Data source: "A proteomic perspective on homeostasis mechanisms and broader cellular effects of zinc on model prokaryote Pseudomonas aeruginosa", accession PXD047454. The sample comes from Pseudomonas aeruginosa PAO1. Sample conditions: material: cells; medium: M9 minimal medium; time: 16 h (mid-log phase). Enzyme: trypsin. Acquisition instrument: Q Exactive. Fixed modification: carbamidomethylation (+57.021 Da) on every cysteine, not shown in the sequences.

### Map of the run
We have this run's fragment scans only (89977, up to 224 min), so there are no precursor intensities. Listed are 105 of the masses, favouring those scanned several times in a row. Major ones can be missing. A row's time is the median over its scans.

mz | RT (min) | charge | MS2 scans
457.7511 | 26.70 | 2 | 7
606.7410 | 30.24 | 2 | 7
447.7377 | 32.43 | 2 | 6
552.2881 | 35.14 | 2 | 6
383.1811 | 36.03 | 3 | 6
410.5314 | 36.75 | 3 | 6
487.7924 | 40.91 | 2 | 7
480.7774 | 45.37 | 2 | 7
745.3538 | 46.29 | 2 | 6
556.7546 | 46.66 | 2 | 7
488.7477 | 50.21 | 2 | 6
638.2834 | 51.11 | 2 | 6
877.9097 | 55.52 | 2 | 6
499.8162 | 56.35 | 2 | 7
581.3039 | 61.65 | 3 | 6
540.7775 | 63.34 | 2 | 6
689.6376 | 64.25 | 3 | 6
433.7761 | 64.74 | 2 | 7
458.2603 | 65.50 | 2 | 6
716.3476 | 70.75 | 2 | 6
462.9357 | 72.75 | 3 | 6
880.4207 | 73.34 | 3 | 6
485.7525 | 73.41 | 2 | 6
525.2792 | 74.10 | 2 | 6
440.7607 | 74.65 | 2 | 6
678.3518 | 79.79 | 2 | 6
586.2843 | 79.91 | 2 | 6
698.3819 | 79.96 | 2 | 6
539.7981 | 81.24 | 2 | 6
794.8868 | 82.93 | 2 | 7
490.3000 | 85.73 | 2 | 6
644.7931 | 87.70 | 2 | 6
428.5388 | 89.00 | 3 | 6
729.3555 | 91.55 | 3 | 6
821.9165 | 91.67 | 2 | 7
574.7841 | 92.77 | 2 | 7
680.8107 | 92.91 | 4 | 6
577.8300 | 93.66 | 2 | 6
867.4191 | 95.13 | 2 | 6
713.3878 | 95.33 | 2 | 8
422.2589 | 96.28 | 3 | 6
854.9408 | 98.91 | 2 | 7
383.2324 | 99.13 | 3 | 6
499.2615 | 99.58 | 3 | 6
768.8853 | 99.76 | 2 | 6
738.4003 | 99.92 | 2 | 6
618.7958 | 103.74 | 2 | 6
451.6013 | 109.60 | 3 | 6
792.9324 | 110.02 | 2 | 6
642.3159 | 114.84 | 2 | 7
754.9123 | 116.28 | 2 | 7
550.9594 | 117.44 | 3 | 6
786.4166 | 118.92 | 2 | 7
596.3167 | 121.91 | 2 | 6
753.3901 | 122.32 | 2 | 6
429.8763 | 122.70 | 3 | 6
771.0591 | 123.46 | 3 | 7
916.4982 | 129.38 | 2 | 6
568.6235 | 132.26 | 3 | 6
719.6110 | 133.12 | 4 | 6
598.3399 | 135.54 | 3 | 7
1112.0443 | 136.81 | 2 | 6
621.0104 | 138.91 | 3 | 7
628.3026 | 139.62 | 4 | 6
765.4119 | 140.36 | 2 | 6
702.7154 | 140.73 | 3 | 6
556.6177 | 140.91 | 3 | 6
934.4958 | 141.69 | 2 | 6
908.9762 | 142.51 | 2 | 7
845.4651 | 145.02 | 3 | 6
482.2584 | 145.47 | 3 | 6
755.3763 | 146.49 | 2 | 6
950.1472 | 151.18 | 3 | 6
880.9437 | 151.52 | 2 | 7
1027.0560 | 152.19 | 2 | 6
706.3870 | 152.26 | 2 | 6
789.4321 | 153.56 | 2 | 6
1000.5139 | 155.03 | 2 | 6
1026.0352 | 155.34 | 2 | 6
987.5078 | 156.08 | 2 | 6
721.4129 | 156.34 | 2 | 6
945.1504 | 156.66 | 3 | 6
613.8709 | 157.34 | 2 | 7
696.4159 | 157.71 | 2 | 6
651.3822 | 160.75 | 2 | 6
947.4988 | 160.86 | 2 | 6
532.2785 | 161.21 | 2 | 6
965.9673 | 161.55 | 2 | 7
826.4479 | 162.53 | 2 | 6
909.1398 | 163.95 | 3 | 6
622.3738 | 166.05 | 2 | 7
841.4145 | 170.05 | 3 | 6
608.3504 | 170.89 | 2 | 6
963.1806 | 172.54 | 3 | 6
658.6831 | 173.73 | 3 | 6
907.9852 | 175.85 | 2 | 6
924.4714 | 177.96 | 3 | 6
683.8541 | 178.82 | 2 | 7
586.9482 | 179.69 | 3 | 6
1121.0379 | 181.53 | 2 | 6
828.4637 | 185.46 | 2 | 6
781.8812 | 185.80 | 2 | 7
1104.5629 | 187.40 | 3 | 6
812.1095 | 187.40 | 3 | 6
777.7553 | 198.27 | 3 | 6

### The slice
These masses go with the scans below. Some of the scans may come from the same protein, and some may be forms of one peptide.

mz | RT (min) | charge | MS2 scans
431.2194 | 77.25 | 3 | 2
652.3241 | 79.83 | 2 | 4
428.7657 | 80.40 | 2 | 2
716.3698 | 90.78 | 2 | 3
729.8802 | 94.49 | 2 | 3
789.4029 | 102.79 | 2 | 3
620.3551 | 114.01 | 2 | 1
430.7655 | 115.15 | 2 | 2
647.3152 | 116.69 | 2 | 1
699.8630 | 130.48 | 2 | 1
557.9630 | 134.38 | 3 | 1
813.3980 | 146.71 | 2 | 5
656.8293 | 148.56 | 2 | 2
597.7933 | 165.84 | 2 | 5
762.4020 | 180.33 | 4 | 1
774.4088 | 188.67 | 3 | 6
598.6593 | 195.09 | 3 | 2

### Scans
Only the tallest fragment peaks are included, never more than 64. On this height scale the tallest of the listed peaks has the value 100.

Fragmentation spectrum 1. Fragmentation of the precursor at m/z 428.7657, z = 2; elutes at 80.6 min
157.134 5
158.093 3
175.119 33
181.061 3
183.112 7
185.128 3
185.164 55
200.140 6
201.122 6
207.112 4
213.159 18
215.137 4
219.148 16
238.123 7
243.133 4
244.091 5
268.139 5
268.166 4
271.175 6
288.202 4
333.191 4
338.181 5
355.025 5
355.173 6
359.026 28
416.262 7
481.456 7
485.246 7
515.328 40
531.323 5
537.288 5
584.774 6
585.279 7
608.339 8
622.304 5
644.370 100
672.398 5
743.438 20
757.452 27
Peaks accounted for: y5 = 644.370 | a2 = 185.164 | y4 = 515.328 | y1 = 175.119 | y6 = 757.452 | b2 = 213.159 | y3 = 416.262 | y2-NH3 = 271.175 | y2 = 288.202 | internal LE-CO = 215.137 | internal LE = 243.133 | y1-NH3 = 158.093
Candidate peptides:
1. VLEVQIR, 99%
Source protein: GTP pyrophosphokinase (relA, Q9I524)

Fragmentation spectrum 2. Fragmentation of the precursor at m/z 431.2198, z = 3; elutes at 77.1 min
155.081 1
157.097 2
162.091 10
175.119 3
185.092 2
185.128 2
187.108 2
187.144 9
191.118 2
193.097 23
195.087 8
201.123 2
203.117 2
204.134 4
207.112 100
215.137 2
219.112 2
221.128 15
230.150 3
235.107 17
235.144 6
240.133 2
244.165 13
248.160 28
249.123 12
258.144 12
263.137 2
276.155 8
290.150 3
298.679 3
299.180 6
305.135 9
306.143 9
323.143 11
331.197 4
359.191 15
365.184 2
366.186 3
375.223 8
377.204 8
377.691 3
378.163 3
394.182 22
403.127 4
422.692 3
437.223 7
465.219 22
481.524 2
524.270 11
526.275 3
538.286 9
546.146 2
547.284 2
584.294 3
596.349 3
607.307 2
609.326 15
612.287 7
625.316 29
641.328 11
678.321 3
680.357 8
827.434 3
Peaks accounted for: b5 = 465.219 | b4 = 394.182 | y5 = 609.326 | y2-H2O = 258.144 | b3 = 323.143 | y4 = 538.286 | internal AAY = 306.143 | b3-H2O = 305.135 | y3 = 375.223 | b2 = 195.087 | y6 = 680.357 | y2 = 276.155 | b6 = 612.287 | a5 = 437.223 | y7 = 827.434 | a4 = 366.186 | internal AAF = 290.150 | a6 = 584.294
Candidate peptides:
1. HGQAAFAAYVEK, 99%
Source protein: Beta-ketoacyl-[acyl-carrier-protein] synthase FabY (fabY, Q9HU15)

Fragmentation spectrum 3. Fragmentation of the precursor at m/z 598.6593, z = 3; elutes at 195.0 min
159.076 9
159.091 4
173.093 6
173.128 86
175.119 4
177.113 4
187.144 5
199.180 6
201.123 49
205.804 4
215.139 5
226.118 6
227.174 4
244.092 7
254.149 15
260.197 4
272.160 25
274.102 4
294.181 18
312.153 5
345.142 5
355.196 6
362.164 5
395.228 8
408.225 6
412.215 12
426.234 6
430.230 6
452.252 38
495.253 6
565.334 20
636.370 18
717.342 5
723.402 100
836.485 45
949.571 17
Peaks accounted for: y7 = 723.402 | a2 = 173.128 | b2 = 201.123 | y8 = 836.485 | y4 = 452.252 | b3 = 272.160 | y5 = 565.334 | y6 = 636.370 | y2 = 294.181 | y9 = 949.571 | b3-H2O = 254.149 | internal AS = 159.076 | y3 = 395.228 | internal DQ = 244.092 | b4-H2O = 355.196 | b5-H2O = 426.234 | internal AT = 173.093 | internal LI-CO = 199.180 | internal ASAD = 345.142 | b8 = 717.342 | internal SAD = 274.102 | internal LI = 227.174
Candidate peptides:
1. SLATASADQLISALGTFK, 99%
Source protein: Beta-ketoacyl-[acyl-carrier-protein] synthase FabY (fabY, Q9HU15)

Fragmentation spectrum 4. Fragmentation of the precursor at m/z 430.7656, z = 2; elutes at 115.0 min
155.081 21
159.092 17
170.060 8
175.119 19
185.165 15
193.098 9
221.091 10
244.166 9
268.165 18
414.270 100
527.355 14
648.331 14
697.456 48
Peaks accounted for: y4 = 414.270 | y7 = 697.456 | internal PG = 155.081 | internal LPG = 268.165 | y5 = 527.355 | b2 = 221.091 | a2 = 193.098
Candidate peptides:
1. YGILPGIK, 99%
Source protein: Beta-ketoacyl-[acyl-carrier-protein] synthase FabY (fabY, Q9HU15)

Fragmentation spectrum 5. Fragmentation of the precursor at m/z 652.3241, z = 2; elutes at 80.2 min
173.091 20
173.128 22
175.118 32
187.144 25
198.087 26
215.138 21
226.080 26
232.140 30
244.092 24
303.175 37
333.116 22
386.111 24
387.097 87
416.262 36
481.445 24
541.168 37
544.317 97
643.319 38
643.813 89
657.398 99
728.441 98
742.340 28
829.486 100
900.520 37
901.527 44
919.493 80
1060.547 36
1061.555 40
Peaks accounted for: y8 = 829.486 | y6 = 657.398 | y7 = 728.441 | y5 = 544.317 | parent-NH3²⁺ = 643.813 | b3-NH3 = 387.097 | y10 13C = 1061.555 | parent-H2O²⁺ = 643.319 | y9 = 900.520 | y3 = 303.175 | y4 = 416.262 | y10 = 1060.547 | y1 = 175.118 | y2 = 232.140 | b2-H2O = 226.080 | b2 = 244.092 | b3-H2O = 386.111 | internal AT = 173.091
Candidate peptides:
1. QDCATALQLAGR, 99%
Source protein: GTP pyrophosphokinase (relA, Q9I524)

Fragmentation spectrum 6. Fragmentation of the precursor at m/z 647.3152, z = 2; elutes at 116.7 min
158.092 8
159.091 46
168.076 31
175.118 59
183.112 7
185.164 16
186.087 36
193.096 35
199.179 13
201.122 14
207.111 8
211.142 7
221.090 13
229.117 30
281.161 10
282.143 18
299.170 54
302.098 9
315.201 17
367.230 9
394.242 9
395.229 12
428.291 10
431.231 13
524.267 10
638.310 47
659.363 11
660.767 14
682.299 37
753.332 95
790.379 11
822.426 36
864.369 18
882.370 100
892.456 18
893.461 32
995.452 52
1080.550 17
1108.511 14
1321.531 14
Peaks accounted for: y7 = 882.370 | y6 = 753.332 | y1 = 175.118 | b3 = 299.170 | y8 = 995.452 | parent-H2O²⁺ = 638.310 | y5 = 682.299 | b2 = 186.087 | b2-H2O = 168.076 | b3-NH3 = 282.143 | y7-H2O = 864.369 | b4-NH3 = 395.229 | b5-NH3 = 524.267 | b3-H2O = 281.161 | b4-H2O = 394.242 | a2 = 158.092
Candidate peptides:
1. QGLLEACEFAR, 99%
Source protein: GTP pyrophosphokinase (relA, Q9I524)

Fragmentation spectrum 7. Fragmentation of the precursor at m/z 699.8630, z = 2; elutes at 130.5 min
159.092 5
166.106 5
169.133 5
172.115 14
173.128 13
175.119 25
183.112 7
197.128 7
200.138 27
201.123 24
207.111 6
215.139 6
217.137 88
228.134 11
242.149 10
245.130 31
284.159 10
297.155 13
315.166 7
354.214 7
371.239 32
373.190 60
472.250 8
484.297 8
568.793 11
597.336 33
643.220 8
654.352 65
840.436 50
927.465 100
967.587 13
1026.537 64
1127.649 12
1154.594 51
Peaks accounted for: y8 = 927.465 | a2 = 217.137 | y6 = 654.352 | y9 = 1026.537 | b3 = 373.190 | y10 = 1154.594 | y7 = 840.436 | y5 = 597.336 | y3 = 371.239 | b2 = 245.130 | internal QV-CO = 200.138 | y1 = 175.119 | internal QVS-H2O = 297.155 | y10-H2O²⁺ = 568.793 | internal QV = 228.134 | internal IQ = 242.149 | internal PV = 197.128 | internal QVS = 315.166 | y3-NH3 = 354.214 | internal PV-CO = 169.133 | imm. W = 159.092
Candidate peptides:
1. MIQVSWGPEPVR, 99%
Source protein: GTP pyrophosphokinase (relA, Q9I524)

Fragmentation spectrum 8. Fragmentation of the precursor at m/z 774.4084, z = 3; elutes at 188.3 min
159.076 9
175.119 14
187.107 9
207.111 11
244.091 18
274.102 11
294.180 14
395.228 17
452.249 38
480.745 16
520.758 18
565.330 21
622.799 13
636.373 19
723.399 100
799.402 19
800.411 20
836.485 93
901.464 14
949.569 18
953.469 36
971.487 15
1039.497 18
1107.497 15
Against scan 3, this peptide measures about 527.25 Da heavier. Recurring here: that scan's y2, y3, y4, y5, y6, y7, y8 and y9. Shifted by that mass: that scan's b3 to 799.402 (b8 here).
Peaks accounted for: y7 = 723.399 | y8 = 836.485 | y4 = 452.249 | b10-H2O = 953.469 | y5 = 565.330 | y6 = 636.373 | b8 = 799.402 | y9 = 949.569 | b11-H2O²⁺ = 520.758 | internal DQ = 244.091 | y3 = 395.228 | b10 = 971.487 | y2 = 294.180 | b13²⁺ = 622.799 | a2 = 207.111 | internal SAD = 274.102 | internal AS = 159.076
Candidate peptides:
1. AYVGHSLATASADQLISALGTFK, 99%
Source protein: Beta-ketoacyl-[acyl-carrier-protein] synthase FabY (fabY, Q9HU15)

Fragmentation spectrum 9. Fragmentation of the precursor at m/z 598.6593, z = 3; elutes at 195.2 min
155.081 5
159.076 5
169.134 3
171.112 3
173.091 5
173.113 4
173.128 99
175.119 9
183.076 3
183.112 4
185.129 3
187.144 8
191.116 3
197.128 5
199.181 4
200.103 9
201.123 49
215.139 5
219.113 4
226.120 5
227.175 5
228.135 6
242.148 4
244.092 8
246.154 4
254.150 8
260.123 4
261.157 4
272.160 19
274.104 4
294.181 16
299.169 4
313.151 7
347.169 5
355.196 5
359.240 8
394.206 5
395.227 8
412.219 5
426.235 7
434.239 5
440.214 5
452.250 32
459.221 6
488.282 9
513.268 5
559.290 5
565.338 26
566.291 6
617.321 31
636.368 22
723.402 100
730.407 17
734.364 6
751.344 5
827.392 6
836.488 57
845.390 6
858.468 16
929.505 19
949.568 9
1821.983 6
Same precursor as scan 3 and at about the same time. Shared peaks include that scan's y2, y3, y4, y5, y6, y7, y8 and y9.
Peaks accounted for: y7 = 723.402 | a2 = 173.128 | y8 = 836.488 | b2 = 201.123 | y4 = 452.250 | y5 = 565.338 | y6 = 636.368 | b3 = 272.160 | y2 = 294.181 | y9 = 949.568 | b3-H2O = 254.150 | internal DQ = 244.092 | y3 = 395.227 | b5-H2O = 426.235 | b9 = 845.390 | b9-H2O = 827.392 | internal AT-H2O = 155.081 | b4-H2O = 355.196 | internal AT = 173.091 | y4-H2O = 434.239 | b6-H2O = 513.268 | internal AS = 159.076 | internal LI = 227.175 | internal SAD = 274.104 | internal TAS = 260.123 | internal QL = 242.148 | internal LI-CO = 199.181 | b2-H2O = 183.112 | internal LG = 171.112 | internal LA = 185.129
Candidate peptides:
1. SLATASADQLISALGTFK, 99%
Source protein: Beta-ketoacyl-[acyl-carrier-protein] synthase FabY (fabY, Q9HU15)

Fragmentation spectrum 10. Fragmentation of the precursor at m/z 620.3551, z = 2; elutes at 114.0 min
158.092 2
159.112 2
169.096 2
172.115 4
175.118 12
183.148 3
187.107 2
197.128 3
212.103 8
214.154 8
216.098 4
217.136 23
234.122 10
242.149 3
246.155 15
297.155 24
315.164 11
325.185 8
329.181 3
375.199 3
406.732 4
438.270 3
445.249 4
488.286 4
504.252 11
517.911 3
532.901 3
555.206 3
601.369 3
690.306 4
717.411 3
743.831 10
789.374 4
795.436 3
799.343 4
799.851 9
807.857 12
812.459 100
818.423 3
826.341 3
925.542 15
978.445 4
Peaks accounted for: y7 = 812.459 | b3-H2O = 297.155 | y8 = 925.542 | y2 = 246.155 | y1 = 175.118 | b3 = 315.164 | internal PN = 212.103 | internal LPN = 325.185 | internal QL-CO = 214.154 | y7²⁺ = 406.732 | y4 = 488.286 | internal SQ = 216.098 | y7-NH3 = 795.436 | y5 = 601.369 | internal SQL = 329.181 | y3 = 375.199 | internal QL = 242.149 | internal LPNI = 438.270 | b2 = 187.107 | y1-NH3 = 158.092 | a2 = 159.112 | b2-H2O = 169.096
Candidate peptides:
1. VSQLPNIIEAR, 99%
Source protein: GTP pyrophosphokinase (relA, Q9I524)

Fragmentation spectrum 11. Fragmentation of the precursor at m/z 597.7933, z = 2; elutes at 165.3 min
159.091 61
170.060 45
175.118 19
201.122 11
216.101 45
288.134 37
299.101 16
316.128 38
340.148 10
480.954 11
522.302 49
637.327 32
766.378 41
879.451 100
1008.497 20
Peaks accounted for: y7 = 879.451 | imm. W = 159.091 | y4 = 522.302 | b2 = 316.128 | a2 = 288.134 | y5 = 637.327 | y8 = 1008.497 | y1 = 175.118 | internal LS = 201.122
Candidate peptides:
1. WELEDLSFR, 99%
Source protein: GTP pyrophosphokinase (relA, Q9I524)

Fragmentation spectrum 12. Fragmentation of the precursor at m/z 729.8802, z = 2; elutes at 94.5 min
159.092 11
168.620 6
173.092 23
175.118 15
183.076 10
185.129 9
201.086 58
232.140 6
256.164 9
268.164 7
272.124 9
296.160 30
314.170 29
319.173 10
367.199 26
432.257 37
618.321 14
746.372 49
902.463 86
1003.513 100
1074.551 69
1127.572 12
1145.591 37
Peaks accounted for: y10 = 1003.513 | y9 = 902.463 | y11 = 1074.551 | b2 = 201.086 | y7 = 746.372 | y4 = 432.257 | y12 = 1145.591 | b3-H2O = 296.160 | b3 = 314.170 | b4-H2O = 367.199 | a2 = 173.092 | y1 = 175.118 | y6 = 618.321 | y12-H2O = 1127.572 | b2-H2O = 183.076 | y3 = 319.173 | internal ALA = 256.164 | internal AL = 185.129 | y2 = 232.140
Candidate peptides:
1. EALAATGVQADLSGR, 99%
Source protein: GTP pyrophosphokinase (relA, Q9I524)

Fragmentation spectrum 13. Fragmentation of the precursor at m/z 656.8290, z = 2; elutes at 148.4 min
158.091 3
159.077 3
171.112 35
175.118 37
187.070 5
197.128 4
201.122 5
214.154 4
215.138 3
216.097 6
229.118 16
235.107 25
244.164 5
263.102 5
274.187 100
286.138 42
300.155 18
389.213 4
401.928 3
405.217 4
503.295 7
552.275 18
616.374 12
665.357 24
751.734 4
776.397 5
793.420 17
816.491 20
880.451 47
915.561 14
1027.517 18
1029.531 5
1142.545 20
Peaks accounted for: y2 = 274.187 | y7 = 880.451 | b3 = 286.138 | y1 = 175.118 | b2 = 171.112 | internal FS = 235.107 | y5 = 665.357 | y9 = 1142.545 | y4 = 552.275 | y8 = 1027.517 | y6 = 793.420 | internal LD = 229.118 | internal SQ = 216.097 | internal DF = 263.102 | internal LD-CO = 201.122 | y6-NH3 = 776.397 | y3 = 389.213 | y1-NH3 = 158.091
Candidate peptides:
1. GLDFSQIYDVR, 99%
Source protein: GTP pyrophosphokinase (relA, Q9I524)

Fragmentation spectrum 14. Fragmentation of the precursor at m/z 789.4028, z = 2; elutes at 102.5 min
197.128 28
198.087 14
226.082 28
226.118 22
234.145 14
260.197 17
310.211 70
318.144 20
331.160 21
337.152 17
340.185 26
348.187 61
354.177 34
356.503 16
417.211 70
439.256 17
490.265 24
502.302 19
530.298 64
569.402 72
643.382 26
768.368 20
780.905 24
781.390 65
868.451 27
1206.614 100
Peaks accounted for: y10 = 1206.614 | y3 = 348.187 | b3-H2O = 354.177 | b2-H2O = 226.082 | internal PLE = 340.185 | parent-NH3²⁺ = 780.905 | y3-NH3 = 331.160 | y6 = 768.368 | internal PLEV = 439.256 | y2 = 234.145
Candidate peptides:
1. QDKPLEVCFINSK, 90%
Source protein: Beta-ketoacyl-[acyl-carrier-protein] synthase FabY (fabY, Q9HU15)

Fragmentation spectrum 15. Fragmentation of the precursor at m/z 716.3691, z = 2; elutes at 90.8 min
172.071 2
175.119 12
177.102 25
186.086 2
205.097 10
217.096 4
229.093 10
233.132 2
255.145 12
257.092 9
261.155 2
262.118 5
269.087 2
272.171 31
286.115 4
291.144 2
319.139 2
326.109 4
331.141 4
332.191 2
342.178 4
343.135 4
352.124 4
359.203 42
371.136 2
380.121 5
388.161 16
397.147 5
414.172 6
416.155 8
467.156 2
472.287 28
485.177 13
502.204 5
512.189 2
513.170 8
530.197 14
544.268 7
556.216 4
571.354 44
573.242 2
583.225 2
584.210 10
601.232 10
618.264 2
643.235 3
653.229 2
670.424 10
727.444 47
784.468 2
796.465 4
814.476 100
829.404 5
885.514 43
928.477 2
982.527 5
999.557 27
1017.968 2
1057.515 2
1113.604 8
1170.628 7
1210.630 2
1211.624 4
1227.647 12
Peaks accounted for: y8 = 814.476 | y7 = 727.444 | y5 = 571.354 | y9 = 885.514 | y3 = 359.203 | y2 = 272.171 | y4 = 472.287 | y10 = 999.557 | a2 = 177.102 | b6-NH3 = 530.197 | y13 = 1227.647 | y1 = 175.119 | y2-NH3 = 255.145 | b7-NH3 = 601.232 | y6 = 670.424 | b2 = 205.097 | internal NN = 229.093 | y11 = 1113.604 | b5-NH3 = 416.155 | y12 = 1170.628 | b3 = 262.118 | y10-NH3 = 982.527 | internal GGNN = 343.135 | internal GNN = 286.115 | y8-H2O = 796.465 | y3-NH3 = 342.178 | b7 = 618.264 | internal GN = 172.071 | internal NA = 186.086 | b4 = 319.139 | a4 = 291.144
Candidate peptides:
1. GFGGNNASGVVLSPR, 99%
Source protein: Beta-ketoacyl-[acyl-carrier-protein] synthase FabY (fabY, Q9HU15)

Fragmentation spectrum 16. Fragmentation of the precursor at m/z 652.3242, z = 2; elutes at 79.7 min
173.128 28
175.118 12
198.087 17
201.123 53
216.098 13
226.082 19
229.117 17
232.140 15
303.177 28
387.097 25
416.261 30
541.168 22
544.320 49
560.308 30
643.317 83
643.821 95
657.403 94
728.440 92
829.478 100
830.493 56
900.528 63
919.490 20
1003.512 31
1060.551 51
The same precursor as scan 5. The peaks in common include that scan's y2, y3, y4, y5, y6, y7, y9 and y10.
Peaks accounted for: parent-H2O²⁺ 13C = 643.821 | y6 = 657.403 | y7 = 728.440 | parent-H2O²⁺ = 643.317 | y9 = 900.528 | y10 = 1060.551 | y5 = 544.320 | y4 = 416.261 | y3 = 303.177 | b3-NH3 = 387.097 | b2-H2O = 226.082 | y2 = 232.140 | a2 = 216.098 | y1 = 175.118
Candidate peptides:
1. QDCATALQLAGR, 99%
Source protein: GTP pyrophosphokinase (relA, Q9I524)

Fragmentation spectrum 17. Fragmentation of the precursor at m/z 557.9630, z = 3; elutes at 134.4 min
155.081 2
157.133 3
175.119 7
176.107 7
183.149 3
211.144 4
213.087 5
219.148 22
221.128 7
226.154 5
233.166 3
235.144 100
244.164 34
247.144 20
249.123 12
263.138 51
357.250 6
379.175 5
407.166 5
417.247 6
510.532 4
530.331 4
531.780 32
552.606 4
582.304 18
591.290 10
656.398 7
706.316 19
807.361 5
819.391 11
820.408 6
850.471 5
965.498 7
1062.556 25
Peaks accounted for: a2 = 235.144 | b2 = 263.138 | y2 = 244.164 | y10²⁺ = 531.780 | y10 = 1062.556 | internal VF-CO = 219.148 | internal VF = 247.144 | y11²⁺ = 582.304 | internal FT = 249.123 | internal PDGHAI = 591.290 | internal FT-CO = 221.128 | y6 = 656.398 | y9 = 965.498 | y3 = 357.250 | internal PDGH = 407.166 | y8 = 850.471 | y2-H2O = 226.154 | internal PD = 213.087 | internal LP = 211.144 | internal LP-CO = 183.149
Candidate peptides:
1. VYVFTPDGHAIDLPK, 99%
Source protein: GTP pyrophosphokinase (relA, Q9I524)

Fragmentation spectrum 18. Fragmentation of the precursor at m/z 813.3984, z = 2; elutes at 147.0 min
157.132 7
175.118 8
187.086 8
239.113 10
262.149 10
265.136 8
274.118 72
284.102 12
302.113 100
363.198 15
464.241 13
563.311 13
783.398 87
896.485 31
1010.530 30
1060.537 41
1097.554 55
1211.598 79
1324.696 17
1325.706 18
Peaks accounted for: b2 = 302.113 | y7 = 783.398 | y11 = 1211.598 | a2 = 274.118 | y10 = 1097.554 | y8 = 896.485 | y9 = 1010.530 | y12 13C = 1325.706 | y12 = 1324.696 | y3 = 363.198 | y5 = 563.311 | y4 = 464.241 | b2-H2O = 284.102 | y2 = 262.149 | y1 = 175.118
Candidate peptides:
1. DWLNSNLGYVTTSR, 99%
Source protein: GTP pyrophosphokinase (relA, Q9I524)

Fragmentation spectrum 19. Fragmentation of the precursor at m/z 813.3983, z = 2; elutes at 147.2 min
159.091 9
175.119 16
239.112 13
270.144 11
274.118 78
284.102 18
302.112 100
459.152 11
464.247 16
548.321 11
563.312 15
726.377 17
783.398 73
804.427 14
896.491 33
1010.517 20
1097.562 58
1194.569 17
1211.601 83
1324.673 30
The same precursor as scan 18 and at about the same time. Recurring here: scan 18's y4, y5, y7, y8, y9, y10, y11 and y12.
Peaks accounted for: b2 = 302.112 | y11 = 1211.601 | a2 = 274.118 | y7 = 783.398 | y10 = 1097.562 | y8 = 896.491 | y12 = 1324.673 | y9 = 1010.517 | b2-H2O = 284.102 | y6 = 726.377 | y11-NH3 = 1194.569 | y4 = 464.247 | y1 = 175.119 | y5 = 563.312 | imm. W = 159.091
Candidate peptides:
1. DWLNSNLGYVTTSR, 99%
Source protein: GTP pyrophosphokinase (relA, Q9I524)

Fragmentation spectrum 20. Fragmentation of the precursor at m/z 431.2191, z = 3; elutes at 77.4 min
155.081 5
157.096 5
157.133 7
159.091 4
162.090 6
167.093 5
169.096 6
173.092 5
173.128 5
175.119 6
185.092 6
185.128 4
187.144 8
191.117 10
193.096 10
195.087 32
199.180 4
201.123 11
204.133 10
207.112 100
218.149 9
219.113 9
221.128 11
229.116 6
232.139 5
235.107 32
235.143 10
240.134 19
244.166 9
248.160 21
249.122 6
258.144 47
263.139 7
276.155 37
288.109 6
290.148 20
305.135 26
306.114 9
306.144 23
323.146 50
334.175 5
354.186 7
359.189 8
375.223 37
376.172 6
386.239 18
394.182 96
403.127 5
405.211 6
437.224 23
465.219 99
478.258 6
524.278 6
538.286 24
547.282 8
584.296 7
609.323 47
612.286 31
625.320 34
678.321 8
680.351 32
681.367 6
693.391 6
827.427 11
Same precursor as scan 2 and at about the same time. The peaks in common include scan 2's b4, b5, b6, y2, y3, y4, y5 and y7.
Peaks accounted for: internal AY-CO = 207.112 | b5 = 465.219 | b4 = 394.182 | b3 = 323.146 | y2-H2O = 258.144 | y5 = 609.323 | y2 = 276.155 | y3 = 375.223 | internal AY = 235.107 | b2 = 195.087 | b6 = 612.286 | b3-H2O = 305.135 | y4 = 538.286 | a5 = 437.224 | internal AAY = 306.144 | internal AAF = 290.148 | internal VE-CO = 201.123 | y7 = 827.427 | internal YV-CO = 235.143 | internal AF-CO = 191.117 | internal AF = 219.113 | a6 = 584.296 | internal YV = 263.139 | b4-H2O = 376.172 | y7-H2O²⁺ = 405.211 | internal VE = 229.116 | internal AYV = 334.175 | a2 = 167.093
Candidate peptides:
1. HGQAAFAAYVEK, 99%
Source protein: Beta-ketoacyl-[acyl-carrier-protein] synthase FabY (fabY, Q9HU15)

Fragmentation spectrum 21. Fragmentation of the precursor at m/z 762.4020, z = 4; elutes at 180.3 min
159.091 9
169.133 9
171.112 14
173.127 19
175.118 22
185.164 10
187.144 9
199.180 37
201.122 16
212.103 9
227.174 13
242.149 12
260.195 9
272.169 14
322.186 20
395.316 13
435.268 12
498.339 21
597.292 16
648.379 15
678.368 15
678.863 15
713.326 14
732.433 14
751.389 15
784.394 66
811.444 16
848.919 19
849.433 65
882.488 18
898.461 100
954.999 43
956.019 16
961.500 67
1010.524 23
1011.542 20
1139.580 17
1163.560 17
Peaks accounted for: y15²⁺ = 898.461 | y13²⁺ = 784.394 | y16²⁺ = 954.999 | internal LI-CO = 199.180 | b9 = 1010.524 | y1 = 175.118 | y4 = 498.339 | b3 = 322.186 | y14²⁺ = 848.919 | b8 = 882.488 | b7 = 811.444 | b6 = 648.379 | y11²⁺ 13C = 678.863 | y11²⁺ = 678.368 | y2 = 272.169 | internal LI = 227.174 | b4 = 435.268 | internal QL = 242.149
Candidate peptides:
1. LAHLVNYAQQLVEPDRDSEQLELIPR, 99%
Source protein: GTP pyrophosphokinase (relA, Q9I524)

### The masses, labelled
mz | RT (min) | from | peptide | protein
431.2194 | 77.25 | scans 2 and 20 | HGQAAFAAYVEK | fabY
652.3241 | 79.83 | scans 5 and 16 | QDCATALQLAGR | relA
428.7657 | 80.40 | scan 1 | VLEVQIR | relA
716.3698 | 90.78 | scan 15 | GFGGNNASGVVLSPR | fabY
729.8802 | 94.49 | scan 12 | EALAATGVQADLSGR | relA
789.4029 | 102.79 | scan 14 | QDKPLEVCFINSK | fabY
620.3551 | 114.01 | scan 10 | VSQLPNIIEAR | relA
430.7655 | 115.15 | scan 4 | YGILPGIK | fabY
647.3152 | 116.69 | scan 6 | QGLLEACEFAR | relA
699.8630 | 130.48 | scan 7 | MIQVSWGPEPVR | relA
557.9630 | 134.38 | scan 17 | VYVFTPDGHAIDLPK | relA
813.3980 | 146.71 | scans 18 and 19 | DWLNSNLGYVTTSR | relA
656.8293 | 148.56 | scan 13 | GLDFSQIYDVR | relA
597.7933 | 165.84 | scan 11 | WELEDLSFR | relA
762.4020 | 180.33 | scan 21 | LAHLVNYAQQLVEPDRDSEQLELIPR | relA
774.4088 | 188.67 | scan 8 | AYVGHSLATASADQLISALGTFK | fabY
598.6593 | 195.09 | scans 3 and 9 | SLATASADQLISALGTFK | fabY

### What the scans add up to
- Scans 1, 5, 6, 7, 10, 11, 12, 13, 16, 17, 18, 19 and 21: 11 peptides of GTP pyrophosphokinase (relA, Q9I524). These scans cover residues 35-45, 207-215, 249-263, 278-288, 344-350, 416-430, 484-497, 562-587, 639-650, 655-666 and 732-742 of its 747 residues.
- Scans 2, 3, 4, 8, 9, 14, 15 and 20: 6 peptides of Beta-ketoacyl-[acyl-carrier-protein] synthase FabY (fabY, Q9HU15). These scans cover residues 468-498, 521-548 and 558-569 of its 634 residues.